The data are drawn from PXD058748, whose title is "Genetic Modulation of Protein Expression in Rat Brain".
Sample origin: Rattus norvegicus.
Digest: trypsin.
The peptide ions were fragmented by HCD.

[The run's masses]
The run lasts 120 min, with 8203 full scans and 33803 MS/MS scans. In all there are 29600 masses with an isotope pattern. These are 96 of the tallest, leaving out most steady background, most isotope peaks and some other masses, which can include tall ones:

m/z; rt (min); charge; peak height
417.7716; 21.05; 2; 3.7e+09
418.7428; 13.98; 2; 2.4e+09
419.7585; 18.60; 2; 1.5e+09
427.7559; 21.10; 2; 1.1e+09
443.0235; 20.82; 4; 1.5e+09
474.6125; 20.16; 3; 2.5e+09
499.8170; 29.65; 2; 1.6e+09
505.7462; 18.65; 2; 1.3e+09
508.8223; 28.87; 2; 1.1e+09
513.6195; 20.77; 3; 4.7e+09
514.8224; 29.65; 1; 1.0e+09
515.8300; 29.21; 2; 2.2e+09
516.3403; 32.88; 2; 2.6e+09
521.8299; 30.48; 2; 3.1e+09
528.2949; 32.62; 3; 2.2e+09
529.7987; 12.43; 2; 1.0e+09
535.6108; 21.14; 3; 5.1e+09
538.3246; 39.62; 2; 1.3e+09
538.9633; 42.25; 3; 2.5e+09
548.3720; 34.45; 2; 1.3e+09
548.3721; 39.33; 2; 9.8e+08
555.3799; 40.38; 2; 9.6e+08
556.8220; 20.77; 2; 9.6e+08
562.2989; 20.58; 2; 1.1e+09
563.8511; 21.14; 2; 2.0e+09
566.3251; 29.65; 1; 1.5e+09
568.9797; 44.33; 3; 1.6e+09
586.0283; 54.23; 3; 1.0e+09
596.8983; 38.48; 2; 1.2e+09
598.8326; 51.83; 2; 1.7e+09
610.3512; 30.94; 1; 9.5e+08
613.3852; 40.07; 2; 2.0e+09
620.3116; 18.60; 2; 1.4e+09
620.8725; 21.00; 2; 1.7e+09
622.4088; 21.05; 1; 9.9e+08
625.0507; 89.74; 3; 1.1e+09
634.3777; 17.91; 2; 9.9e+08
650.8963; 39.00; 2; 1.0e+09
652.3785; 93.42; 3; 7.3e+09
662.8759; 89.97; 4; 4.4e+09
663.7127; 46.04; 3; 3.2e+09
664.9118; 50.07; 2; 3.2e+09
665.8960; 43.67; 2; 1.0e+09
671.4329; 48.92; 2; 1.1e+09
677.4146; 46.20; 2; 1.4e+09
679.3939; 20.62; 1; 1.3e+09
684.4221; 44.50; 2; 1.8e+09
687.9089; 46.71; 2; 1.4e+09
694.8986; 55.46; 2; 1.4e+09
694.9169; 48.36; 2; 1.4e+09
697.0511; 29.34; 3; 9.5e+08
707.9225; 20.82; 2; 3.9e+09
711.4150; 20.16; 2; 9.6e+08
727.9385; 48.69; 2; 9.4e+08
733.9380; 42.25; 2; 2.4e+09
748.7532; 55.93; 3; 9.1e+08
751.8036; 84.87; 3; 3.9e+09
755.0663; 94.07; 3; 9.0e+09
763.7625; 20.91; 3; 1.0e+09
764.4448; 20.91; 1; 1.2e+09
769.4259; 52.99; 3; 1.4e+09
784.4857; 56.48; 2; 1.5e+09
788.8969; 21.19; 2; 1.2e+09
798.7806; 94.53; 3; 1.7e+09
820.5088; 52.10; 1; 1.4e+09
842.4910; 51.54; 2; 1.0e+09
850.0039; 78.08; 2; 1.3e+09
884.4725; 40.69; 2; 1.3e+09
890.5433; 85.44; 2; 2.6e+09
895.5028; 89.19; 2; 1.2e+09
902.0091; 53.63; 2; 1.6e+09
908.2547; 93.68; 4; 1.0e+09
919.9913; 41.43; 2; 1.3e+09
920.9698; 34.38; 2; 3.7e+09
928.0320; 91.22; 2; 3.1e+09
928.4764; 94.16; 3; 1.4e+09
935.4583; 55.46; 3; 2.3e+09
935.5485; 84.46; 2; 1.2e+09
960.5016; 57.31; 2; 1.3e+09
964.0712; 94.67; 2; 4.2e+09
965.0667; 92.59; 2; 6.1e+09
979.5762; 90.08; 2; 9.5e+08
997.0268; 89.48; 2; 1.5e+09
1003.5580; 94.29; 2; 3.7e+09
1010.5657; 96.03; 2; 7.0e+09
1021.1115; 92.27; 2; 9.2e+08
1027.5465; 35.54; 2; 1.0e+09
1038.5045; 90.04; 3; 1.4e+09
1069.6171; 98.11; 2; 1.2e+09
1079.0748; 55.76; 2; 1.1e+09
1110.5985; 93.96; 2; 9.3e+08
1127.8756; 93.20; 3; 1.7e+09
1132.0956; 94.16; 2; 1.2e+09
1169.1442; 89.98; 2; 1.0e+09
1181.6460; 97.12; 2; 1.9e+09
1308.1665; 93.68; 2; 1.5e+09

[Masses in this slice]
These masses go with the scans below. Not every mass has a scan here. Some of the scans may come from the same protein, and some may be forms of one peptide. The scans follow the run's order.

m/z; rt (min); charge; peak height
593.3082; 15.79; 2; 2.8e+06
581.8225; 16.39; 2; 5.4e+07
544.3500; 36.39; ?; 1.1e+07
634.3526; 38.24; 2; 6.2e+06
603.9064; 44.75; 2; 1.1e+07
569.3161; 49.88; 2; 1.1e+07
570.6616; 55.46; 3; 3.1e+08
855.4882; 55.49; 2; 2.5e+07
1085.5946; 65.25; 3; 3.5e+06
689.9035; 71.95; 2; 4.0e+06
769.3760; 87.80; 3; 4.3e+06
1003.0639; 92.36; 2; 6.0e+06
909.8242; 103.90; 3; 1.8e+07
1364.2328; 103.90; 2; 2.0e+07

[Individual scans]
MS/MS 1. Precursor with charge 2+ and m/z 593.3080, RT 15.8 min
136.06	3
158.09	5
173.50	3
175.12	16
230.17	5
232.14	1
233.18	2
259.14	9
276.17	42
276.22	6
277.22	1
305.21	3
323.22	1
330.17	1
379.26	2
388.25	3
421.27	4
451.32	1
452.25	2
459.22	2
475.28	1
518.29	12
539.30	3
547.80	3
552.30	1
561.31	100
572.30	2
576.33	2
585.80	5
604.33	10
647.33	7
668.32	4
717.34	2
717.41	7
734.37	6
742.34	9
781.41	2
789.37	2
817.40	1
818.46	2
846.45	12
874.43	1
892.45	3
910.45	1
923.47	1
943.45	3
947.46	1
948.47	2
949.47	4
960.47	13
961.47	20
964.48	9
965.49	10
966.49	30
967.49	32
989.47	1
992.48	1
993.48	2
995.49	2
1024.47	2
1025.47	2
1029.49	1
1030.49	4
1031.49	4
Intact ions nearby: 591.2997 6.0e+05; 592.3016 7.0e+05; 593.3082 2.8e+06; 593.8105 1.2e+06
Peak annotations: {"y1 +R": 175.12, "y2 +T": 276.17, "y4 +LE": 518.29, "y5 +E": 647.33, "y6 +S": 734.37, "b1 +[TMTpro]-M[Oxidation]": 452.25, "b3 +SE": 668.32, "b4 +L": 781.41, "b5 +E": 910.45, "y1-NH3": 158.09, "y2-NH3": 259.14, "y6-NH3": 717.34, "b2-CH4SO": 475.28, "b3-CH4SO": 604.33, "b4-CH4SO": 717.41, "b5-CH4SO": 846.45, "b5-H2O": 892.45, "b6-H2O": 993.48, "precursor-CH4SO²⁺": 561.31, "internal SEL": 330.17, "intact tag": 305.21}
Possible sequences:
#1 [TMTpro]-M[Oxidation]SELETR (99%)

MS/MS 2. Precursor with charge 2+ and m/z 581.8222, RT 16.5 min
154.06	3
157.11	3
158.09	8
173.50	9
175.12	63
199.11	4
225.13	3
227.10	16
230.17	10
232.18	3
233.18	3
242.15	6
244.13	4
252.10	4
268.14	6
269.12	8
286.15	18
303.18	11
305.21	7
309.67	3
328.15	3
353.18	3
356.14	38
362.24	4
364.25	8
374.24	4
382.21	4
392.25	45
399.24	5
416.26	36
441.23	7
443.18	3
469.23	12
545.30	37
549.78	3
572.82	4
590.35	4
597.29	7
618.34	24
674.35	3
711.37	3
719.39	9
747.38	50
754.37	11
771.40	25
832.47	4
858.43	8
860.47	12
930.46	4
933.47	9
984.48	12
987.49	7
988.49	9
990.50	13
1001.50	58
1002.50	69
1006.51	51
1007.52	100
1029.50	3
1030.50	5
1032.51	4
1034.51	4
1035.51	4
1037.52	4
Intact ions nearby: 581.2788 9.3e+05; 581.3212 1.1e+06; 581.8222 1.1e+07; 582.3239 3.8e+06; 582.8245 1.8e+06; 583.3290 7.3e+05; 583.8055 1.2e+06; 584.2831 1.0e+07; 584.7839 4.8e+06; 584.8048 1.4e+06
Peak annotations: {"y1 +R": 175.12, "y2 +Q": 303.18, "y3 +I": 416.26, "y4 +E": 545.30, "y5 +E": 674.35, "y6 +P": 771.40, "b1 +[TMTpro]-S": 392.25, "b3 +PE": 618.34, "b4 +E": 747.38, "b5 +I": 860.47, "y1-H2O": 157.11, "y1-NH3": 158.09, "y2-NH3": 286.15, "y3-NH3": 399.24, "y6-NH3": 754.37, "a1": 364.25, "a3": 590.35, "a4": 719.39, "a5": 832.47, "precursor-H2O²⁺": 572.82, "internal PEE": 356.14, "internal PEEI": 469.23, "internal PEEIQ": 597.29, "intact tag": 305.21}
Possible sequences:
#1 [TMTpro]-SPEEIQR (99%)

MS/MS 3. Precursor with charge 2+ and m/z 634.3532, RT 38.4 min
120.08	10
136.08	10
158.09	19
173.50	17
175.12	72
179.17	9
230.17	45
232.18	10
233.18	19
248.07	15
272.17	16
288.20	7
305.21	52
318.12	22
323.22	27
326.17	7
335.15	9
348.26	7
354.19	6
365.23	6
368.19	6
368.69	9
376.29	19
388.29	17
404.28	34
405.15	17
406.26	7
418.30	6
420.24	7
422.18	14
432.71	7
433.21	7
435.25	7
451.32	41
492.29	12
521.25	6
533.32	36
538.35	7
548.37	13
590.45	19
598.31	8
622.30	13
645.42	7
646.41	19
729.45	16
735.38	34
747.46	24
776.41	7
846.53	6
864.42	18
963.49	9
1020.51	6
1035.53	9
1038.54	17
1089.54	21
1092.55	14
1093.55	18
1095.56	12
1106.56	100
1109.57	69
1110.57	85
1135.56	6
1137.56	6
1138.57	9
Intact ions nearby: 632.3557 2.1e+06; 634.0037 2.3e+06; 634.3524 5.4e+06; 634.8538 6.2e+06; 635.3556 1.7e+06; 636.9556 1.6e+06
Peak annotations: {"y1 +R": 175.12, "y2 +C[Carbamidomethyl]": 335.15, "y3 +S": 422.18, "y4 +V": 521.25, "y5 +T": 622.30, "y6 +I": 735.38, "y6²⁺": 368.19, "y7 +E": 864.42, "y7²⁺": 432.71, "b1 +[TMTpro]-V": 404.28, "b2 +E": 533.32, "b3 +I": 646.41, "b4 +T": 747.46, "b5 +V": 846.53, "y1-NH3": 158.09, "y2-NH3": 318.12, "y3-NH3": 405.15, "b4-H2O": 729.45, "a1": 376.29, "intact tag": 305.21, "y7²⁺+i": 433.21}
Possible sequences:
#1 [TMTpro]-VEITVSC[Carbamidomethyl]R (99%)

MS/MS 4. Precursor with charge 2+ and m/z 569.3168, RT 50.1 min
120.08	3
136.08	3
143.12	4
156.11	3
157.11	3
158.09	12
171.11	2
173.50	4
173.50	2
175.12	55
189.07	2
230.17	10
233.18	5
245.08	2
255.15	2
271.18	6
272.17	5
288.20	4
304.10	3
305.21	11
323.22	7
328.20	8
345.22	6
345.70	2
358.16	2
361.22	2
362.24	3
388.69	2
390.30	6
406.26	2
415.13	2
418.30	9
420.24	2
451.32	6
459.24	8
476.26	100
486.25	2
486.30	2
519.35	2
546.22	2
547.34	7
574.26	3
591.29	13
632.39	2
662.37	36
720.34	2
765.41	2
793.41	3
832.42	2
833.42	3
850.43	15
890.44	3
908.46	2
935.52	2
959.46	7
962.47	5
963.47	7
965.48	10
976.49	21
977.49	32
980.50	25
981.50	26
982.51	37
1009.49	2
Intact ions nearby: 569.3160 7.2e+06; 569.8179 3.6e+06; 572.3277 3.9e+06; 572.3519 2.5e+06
Peak annotations: {"y1 +R": 175.12, "y2 +L": 288.20, "y3 +G": 345.22, "y4 +M": 476.26, "y5 +D": 591.29, "y6 +E": 720.34, "b1 +[TMTpro]-L": 418.30, "b2 +E": 547.34, "b3 +D": 662.37, "b4 +M": 793.41, "b5 +G": 850.43, "y1-H2O": 157.11, "y1-NH3": 158.09, "y2-NH3": 271.18, "y3-NH3": 328.20, "y4-NH3": 459.24, "y5-NH3": 574.26, "b5-H2O": 832.42, "a1": 390.30, "a2": 519.35, "a4": 765.41, "internal GL-CO": 143.12, "internal GL": 171.11, "internal MG": 189.07, "internal ED": 245.08, "internal DMG": 304.10, "intact tag": 305.21}
Possible sequences:
#1 [TMTpro]-LEDMGLR (99%)

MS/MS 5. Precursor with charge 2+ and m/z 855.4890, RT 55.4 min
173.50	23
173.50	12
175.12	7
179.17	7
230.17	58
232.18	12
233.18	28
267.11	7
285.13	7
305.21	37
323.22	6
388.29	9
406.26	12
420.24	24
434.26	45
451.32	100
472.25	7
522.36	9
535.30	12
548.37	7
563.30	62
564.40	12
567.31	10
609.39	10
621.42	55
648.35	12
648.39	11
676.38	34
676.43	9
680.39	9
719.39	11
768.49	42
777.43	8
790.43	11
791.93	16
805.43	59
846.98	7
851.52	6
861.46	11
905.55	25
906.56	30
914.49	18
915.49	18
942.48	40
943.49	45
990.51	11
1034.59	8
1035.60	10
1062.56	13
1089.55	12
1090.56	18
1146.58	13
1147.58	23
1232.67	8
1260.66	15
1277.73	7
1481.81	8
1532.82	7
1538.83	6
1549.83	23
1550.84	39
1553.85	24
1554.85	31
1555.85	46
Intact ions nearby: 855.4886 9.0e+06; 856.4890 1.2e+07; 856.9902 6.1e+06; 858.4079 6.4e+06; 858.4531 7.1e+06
Peak annotations: {"y1 +K[TMTpro]": 451.32, "y2 +I": 564.40, "y3 +G": 621.42, "y4 +F": 768.49, "y5 +H": 905.55, "y6 +E": 1034.59, "b1 +[TMTpro]-E": 434.26, "b2 +E": 563.30, "b3 +I": 676.38, "b4 +E": 805.43, "b5 +H": 942.48, "b6 +F": 1089.55, "b7 +G": 1146.58, "a1": 406.26, "a2": 535.30, "a3": 648.39, "a4": 777.43, "a5": 914.49, "internal EH": 267.11, "internal HF": 285.13, "intact tag": 305.21, "a5+i": 915.49, "b5+i": 943.49, "y6+i": 1035.60}
Possible sequences:
#1 [TMTpro]-EEIEHFGIK[TMTpro] (99%)

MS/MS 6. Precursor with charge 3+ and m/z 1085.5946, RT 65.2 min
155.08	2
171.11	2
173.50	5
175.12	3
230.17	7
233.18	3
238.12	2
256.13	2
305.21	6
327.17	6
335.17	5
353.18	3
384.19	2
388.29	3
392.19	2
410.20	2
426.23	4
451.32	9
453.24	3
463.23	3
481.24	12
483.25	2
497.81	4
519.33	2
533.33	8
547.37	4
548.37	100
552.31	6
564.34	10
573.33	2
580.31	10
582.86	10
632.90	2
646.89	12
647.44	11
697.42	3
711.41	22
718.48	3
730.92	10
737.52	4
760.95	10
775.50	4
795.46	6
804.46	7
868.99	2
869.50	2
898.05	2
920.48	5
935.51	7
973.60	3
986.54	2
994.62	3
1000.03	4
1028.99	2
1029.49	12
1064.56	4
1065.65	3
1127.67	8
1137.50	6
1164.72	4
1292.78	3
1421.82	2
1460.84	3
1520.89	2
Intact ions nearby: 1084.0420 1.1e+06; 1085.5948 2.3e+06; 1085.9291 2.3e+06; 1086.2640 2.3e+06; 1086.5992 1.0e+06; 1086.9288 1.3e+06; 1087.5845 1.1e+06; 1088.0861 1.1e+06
Peak annotations: {"y1 +K[TMTpro]": 451.32, "y2 +P": 548.37, "y3 +V": 647.44, "y4 +A": 718.48, "y5 +G": 775.50, "y7 +PT": 973.60, "y9 +PG": 1127.67, "y9²⁺": 564.34, "b1 +[TMTpro]-K[TMTpro]": 737.52, "b3 +QE": 994.62, "b3²⁺": 497.81, "b4 +A": 1065.65, "b4²⁺": 533.33, "b5 +V": 1164.72, "b5²⁺": 582.86, "b6 +Q": 1292.78, "b6²⁺": 646.89, "b7 +E": 1421.82, "b7²⁺": 711.41, "b8 +V": 1520.89, "b8²⁺": 760.95, "b9²⁺ +S": 804.46, "b11²⁺ +FD": 935.51, "b12²⁺ +E": 1000.03, "b13²⁺ +E": 1064.56, "b9-H2O²⁺": 795.46, "b10-H2O²⁺": 868.99, "internal PG": 155.08, "internal AV": 171.11, "internal GPT-H2O": 238.12, "internal GPT": 256.13, "internal PTGA": 327.17, "internal PGPT": 353.18, "internal PGPTG": 410.20, "internal PTGAV": 426.23, "internal PGPTGA": 481.24, "intact tag": 305.21, "b10-H2O²⁺+i": 869.50}
Possible sequences:
#1 [TMTpro]-K[TMTpro]QEAVQEVSFDEEPGPTGAVPK[TMTpro] (99%)

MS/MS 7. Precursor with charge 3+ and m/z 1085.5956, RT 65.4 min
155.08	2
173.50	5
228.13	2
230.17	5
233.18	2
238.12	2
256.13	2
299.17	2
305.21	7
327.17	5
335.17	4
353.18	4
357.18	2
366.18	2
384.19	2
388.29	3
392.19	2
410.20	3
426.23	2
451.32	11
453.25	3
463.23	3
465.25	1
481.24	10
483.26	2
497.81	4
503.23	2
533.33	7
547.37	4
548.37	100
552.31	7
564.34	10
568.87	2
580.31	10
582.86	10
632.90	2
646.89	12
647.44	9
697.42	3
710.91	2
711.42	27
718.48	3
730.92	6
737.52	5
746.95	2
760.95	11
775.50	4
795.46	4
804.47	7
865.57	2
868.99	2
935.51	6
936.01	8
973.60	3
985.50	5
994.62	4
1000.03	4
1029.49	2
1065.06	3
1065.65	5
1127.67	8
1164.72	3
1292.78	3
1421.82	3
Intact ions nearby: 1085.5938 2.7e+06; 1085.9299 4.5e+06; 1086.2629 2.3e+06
The same precursor as scan 6 and at about the same time. Recurring here: scan 6's y1, y2, y3, y4, y5, y7, y9 and y9²⁺.
Peak annotations: {"y1 +K[TMTpro]": 451.32, "y2 +P": 548.37, "y3 +V": 647.44, "y4 +A": 718.48, "y5 +G": 775.50, "y7 +PT": 973.60, "y9 +PG": 1127.67, "y9²⁺": 564.34, "b1 +[TMTpro]-K[TMTpro]": 737.52, "b2 +Q": 865.57, "b3 +E": 994.62, "b3²⁺": 497.81, "b4 +A": 1065.65, "b4²⁺": 533.33, "b5 +V": 1164.72, "b5²⁺": 582.86, "b6 +Q": 1292.78, "b6²⁺": 646.89, "b7 +E": 1421.82, "b7²⁺": 711.42, "b8²⁺ +V": 760.95, "b9²⁺ +S": 804.47, "b11²⁺ +FD": 935.51, "b12²⁺ +E": 1000.03, "b9-H2O²⁺": 795.46, "b10-H2O²⁺": 868.99, "internal PG": 155.08, "internal VQ": 228.13, "internal GPT-H2O": 238.12, "internal GPT": 256.13, "internal AVQ": 299.17, "internal PTGA": 327.17, "internal PGPT": 353.18, "internal VQE": 357.18, "internal PGPTG": 410.20, "internal PTGAV": 426.23, "internal PGPTGA": 481.24, "intact tag": 305.21, "b11²⁺+i": 936.01}
Possible sequences:
#1 [TMTpro]-K[TMTpro]QEAVQEVSFDEEPGPTGAVPK[TMTpro] (99%)

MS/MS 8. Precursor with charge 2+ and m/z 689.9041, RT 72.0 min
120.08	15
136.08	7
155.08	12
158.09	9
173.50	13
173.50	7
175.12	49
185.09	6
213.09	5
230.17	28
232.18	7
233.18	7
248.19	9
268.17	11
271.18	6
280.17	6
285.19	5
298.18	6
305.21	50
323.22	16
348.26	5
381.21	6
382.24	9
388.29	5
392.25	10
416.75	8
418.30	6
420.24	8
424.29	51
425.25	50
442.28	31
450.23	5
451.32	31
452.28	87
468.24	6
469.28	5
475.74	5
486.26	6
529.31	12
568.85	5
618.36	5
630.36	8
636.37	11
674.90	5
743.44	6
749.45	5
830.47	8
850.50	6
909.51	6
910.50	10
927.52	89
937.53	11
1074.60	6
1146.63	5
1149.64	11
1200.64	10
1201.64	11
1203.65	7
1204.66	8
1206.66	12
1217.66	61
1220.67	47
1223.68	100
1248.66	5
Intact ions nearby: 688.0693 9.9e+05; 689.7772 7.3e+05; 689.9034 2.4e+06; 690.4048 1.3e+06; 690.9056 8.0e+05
Peak annotations: {"y1 +R": 175.12, "y4 +PGL": 442.28, "y5 +S": 529.31, "y6 +T": 630.36, "y7 +L": 743.44, "y8 +S": 830.47, "y9 +P": 927.52, "b1 +[TMTpro]-F": 452.28, "b3 +PS": 636.37, "b4 +L": 749.45, "b5 +T": 850.50, "b6 +S": 937.53, "y1-NH3": 158.09, "y2-NH3": 271.18, "y4-NH3": 425.25, "y9-H2O": 909.51, "y9-NH3": 910.50, "b3-H2O": 618.36, "a1": 424.29, "internal PG": 155.08, "internal PS": 185.09, "internal PGL": 268.17, "internal PSL-H2O": 280.17, "internal PSL": 298.18, "internal PSLTS": 486.26, "imm(F)": 120.08, "intact tag": 305.21}
Possible sequences:
#1 [TMTpro]-FPSLTSPGLR (99%)

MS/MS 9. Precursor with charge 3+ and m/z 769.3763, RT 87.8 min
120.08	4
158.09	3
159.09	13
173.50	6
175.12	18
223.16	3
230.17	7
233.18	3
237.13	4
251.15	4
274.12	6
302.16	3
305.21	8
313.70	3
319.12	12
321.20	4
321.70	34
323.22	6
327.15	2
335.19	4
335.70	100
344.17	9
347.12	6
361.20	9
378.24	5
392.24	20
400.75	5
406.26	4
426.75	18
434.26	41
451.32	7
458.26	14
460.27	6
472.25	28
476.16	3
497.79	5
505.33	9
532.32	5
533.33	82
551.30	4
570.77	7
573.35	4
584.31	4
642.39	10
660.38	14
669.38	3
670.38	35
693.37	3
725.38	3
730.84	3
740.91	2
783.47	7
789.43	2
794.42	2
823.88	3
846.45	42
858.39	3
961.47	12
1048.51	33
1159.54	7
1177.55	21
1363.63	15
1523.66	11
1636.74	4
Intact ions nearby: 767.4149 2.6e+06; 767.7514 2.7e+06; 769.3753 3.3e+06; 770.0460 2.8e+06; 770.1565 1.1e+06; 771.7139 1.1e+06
Peak annotations: {"y1 +R": 175.12, "y2 +W": 361.20, "y3 +V": 460.27, "y4 +L": 573.35, "y5 +S": 660.38, "y6 +E": 789.43, "y7 +G": 846.45, "y8 +D": 961.47, "y9 +S": 1048.51, "y10 +E": 1177.55, "y11 +W": 1363.63, "y12 +C[Carbamidomethyl]": 1523.66, "y13 +L": 1636.74, "b1 +[TMTpro]-E": 434.26, "b2 +V": 533.33, "b3 +H": 670.38, "b3²⁺": 335.70, "b4 +L": 783.47, "b4²⁺": 392.24, "b5²⁺ +C[Carbamidomethyl]": 472.25, "b9²⁺": 730.84, "b11²⁺ +GE": 823.88, "y1-NH3": 158.09, "y2-NH3": 344.17, "y10-H2O": 1159.54, "b12-H2O²⁺": 858.39, "a1": 406.26, "a2": 505.33, "a3": 642.39, "internal HL-CO": 223.16, "internal VH": 237.13, "internal HL": 251.15, "internal LC[Carbamidomethyl]": 274.12, "internal C[Carbamidomethyl]W-CO": 319.12, "internal C[Carbamidomethyl]W": 347.12, "internal C[Carbamidomethyl]WE": 476.16, "imm(W)": 159.09, "intact tag": 305.21}
Possible sequences:
#1 [TMTpro]-EVHLC[Carbamidomethyl]WESDGESLVWR (99%)

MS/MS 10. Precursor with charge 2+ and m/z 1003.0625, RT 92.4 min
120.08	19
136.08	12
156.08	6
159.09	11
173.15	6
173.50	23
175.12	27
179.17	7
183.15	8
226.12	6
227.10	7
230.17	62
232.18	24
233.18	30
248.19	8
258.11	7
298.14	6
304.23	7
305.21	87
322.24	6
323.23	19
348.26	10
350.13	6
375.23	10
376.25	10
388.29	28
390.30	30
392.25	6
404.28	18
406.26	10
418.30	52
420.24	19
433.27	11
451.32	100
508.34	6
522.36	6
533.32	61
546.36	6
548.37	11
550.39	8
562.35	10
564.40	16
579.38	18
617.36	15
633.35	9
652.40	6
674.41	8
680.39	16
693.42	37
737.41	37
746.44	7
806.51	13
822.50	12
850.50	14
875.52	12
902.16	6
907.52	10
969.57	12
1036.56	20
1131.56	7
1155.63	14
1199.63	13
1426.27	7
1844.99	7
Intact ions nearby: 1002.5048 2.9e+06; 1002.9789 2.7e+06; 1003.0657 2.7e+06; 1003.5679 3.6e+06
Peak annotations: {"y1 +K[TMTpro]": 451.32, "y2 +Q": 579.38, "y3 +N": 693.42, "y4 +I": 806.51, "y5 +Y": 969.57, "y7 +GE": 1155.63, "b1 +[TMTpro]-L": 418.30, "b2 +D": 533.32, "b3 +F": 680.39, "b4 +G": 737.41, "b5 +I": 850.50, "b6 +G": 907.52, "b7 +E": 1036.56, "b8 +Y": 1199.63, "y2-NH3": 562.35, "a1": 390.30, "a3": 652.40, "a5": 822.50, "internal GEY": 350.13, "imm(F)": 120.08, "imm(Y)": 136.08, "intact tag": 305.21}
Possible sequences:
#1 [TMTpro]-LDFGIGEYINQK[TMTpro] (99%)

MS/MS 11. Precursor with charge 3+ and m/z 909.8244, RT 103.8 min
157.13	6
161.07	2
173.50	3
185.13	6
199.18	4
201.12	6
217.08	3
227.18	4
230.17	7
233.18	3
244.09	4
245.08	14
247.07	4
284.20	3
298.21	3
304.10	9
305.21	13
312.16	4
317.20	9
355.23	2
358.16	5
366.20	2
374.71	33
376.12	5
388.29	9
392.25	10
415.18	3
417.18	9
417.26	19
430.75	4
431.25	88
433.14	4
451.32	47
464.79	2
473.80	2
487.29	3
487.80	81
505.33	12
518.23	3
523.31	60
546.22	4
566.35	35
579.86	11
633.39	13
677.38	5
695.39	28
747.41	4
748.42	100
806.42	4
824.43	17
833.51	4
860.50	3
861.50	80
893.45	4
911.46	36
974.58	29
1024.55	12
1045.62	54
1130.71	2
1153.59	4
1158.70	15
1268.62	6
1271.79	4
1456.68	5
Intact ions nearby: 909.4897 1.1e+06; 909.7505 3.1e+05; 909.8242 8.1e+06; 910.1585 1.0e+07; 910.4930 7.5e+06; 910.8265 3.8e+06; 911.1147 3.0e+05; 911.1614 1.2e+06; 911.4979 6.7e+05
Peak annotations: {"y1 +K[TMTpro]": 451.32, "y2 +D": 566.35, "y3 +E": 695.39, "y4 +E": 824.43, "y5 +S": 911.46, "y6 +L": 1024.55, "y7 +E": 1153.59, "y8 +D": 1268.62, "y10 +GM": 1456.68, "b1 +[TMTpro]-S": 392.25, "b2 +L": 505.33, "b3 +Q": 633.39, "b4 +D": 748.42, "b5 +I": 861.50, "b6 +I": 974.58, "b7 +A": 1045.62, "b8 +I": 1158.70, "b9 +L": 1271.79, "y3-H2O": 677.38, "y4-H2O": 806.42, "y5-H2O": 893.45, "a5": 833.51, "a8": 1130.71, "internal IA-CO": 157.13, "internal IA": 185.13, "internal II-CO": 199.18, "internal LS": 201.12, "internal SE": 217.08, "internal II": 227.18, "internal QD": 244.09, "internal DE": 245.08, "internal MD": 247.07, "internal ILG": 284.20, "internal IIA": 298.21, "internal GMD": 304.10, "internal AILG": 355.23, "internal DEL": 358.16, "internal MDE": 376.12, "internal LGMD": 417.18, "internal GMDE": 433.14, "intact tag": 305.21}
Possible sequences:
#1 [TMTpro]-SLQDIIAILGMDELSEEDK[TMTpro] (99%)

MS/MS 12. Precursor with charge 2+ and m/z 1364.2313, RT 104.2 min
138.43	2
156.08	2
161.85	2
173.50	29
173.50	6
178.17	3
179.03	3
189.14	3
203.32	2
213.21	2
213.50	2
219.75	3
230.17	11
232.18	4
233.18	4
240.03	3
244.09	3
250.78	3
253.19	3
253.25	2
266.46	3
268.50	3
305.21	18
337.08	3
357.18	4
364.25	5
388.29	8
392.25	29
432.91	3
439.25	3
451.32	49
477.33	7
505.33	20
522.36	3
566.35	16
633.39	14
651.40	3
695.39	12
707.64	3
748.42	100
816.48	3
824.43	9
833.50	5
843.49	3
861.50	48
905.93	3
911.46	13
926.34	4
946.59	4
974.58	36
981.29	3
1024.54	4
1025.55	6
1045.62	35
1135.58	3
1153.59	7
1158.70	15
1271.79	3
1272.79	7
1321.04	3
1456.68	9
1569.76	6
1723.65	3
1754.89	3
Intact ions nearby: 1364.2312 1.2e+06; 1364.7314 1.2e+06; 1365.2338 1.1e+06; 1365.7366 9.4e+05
Same neutral mass as scan 11, in a different charge state and at about the same time. The peaks in common include that scan's y1, y2, y3, y4, y5, y6, y7 and y10.
Peak annotations: {"y1 +K[TMTpro]": 451.32, "y2 +D": 566.35, "y3 +E": 695.39, "y4 +E": 824.43, "y5 +S": 911.46, "y6 +L": 1024.54, "y7 +E": 1153.59, "y10 +GMD": 1456.68, "y11 +L": 1569.76, "b1 +[TMTpro]-S": 392.25, "b2 +L": 505.33, "b3 +Q": 633.39, "b4 +D": 748.42, "b5 +I": 861.50, "b6 +I": 974.58, "b7 +A": 1045.62, "b8 +I": 1158.70, "b9 +L": 1271.79, "y7-H2O": 1135.58, "b5-H2O": 843.49, "a1": 364.25, "a2": 477.33, "a5": 833.50, "a6": 946.59, "internal QD": 244.09, "internal LQD": 357.18, "intact tag": 305.21}
Possible sequences:
#1 [TMTpro]-SLQDIIAILGMDELSEEDK[TMTpro] (99%)

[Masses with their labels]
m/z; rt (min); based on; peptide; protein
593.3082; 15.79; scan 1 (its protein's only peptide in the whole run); [TMTpro]-M[Oxidation]SELETR; Ak4 (rests on one peptide)
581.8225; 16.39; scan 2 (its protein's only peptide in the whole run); [TMTpro]-SPEEIQR; Mpst (or a close relative) (rests on one peptide)
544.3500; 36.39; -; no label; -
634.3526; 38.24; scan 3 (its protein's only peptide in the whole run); [TMTpro]-VEITVSC[Carbamidomethyl]R; Cpne5 (rests on one peptide)
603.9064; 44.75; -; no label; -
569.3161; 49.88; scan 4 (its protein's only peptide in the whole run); [TMTpro]-LEDMGLR; Osbp2 (rests on one peptide)
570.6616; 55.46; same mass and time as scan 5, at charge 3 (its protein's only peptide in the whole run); [TMTpro]-EEIEHFGIK[TMTpro]; Septin4 (rests on one peptide)
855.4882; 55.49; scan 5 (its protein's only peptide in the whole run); [TMTpro]-EEIEHFGIK[TMTpro]; Septin4 (rests on one peptide)
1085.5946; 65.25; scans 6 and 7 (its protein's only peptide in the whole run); [TMTpro]-K[TMTpro]QEAVQEVSFDEEPGPTGAVPK[TMTpro]; Mast3 (rests on one peptide)
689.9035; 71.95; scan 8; [TMTpro]-FPSLTSPGLR; Nhsl2
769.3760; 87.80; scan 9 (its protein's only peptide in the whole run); [TMTpro]-EVHLC[Carbamidomethyl]WESDGESLVWR; Man2c1 (rests on one peptide)
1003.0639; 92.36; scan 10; [TMTpro]-LDFGIGEYINQK[TMTpro]; Retreg1
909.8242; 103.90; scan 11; [TMTpro]-SLQDIIAILGMDELSEEDK[TMTpro]; Atp5f1b
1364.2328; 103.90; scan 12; [TMTpro]-SLQDIIAILGMDELSEEDK[TMTpro]; Atp5f1b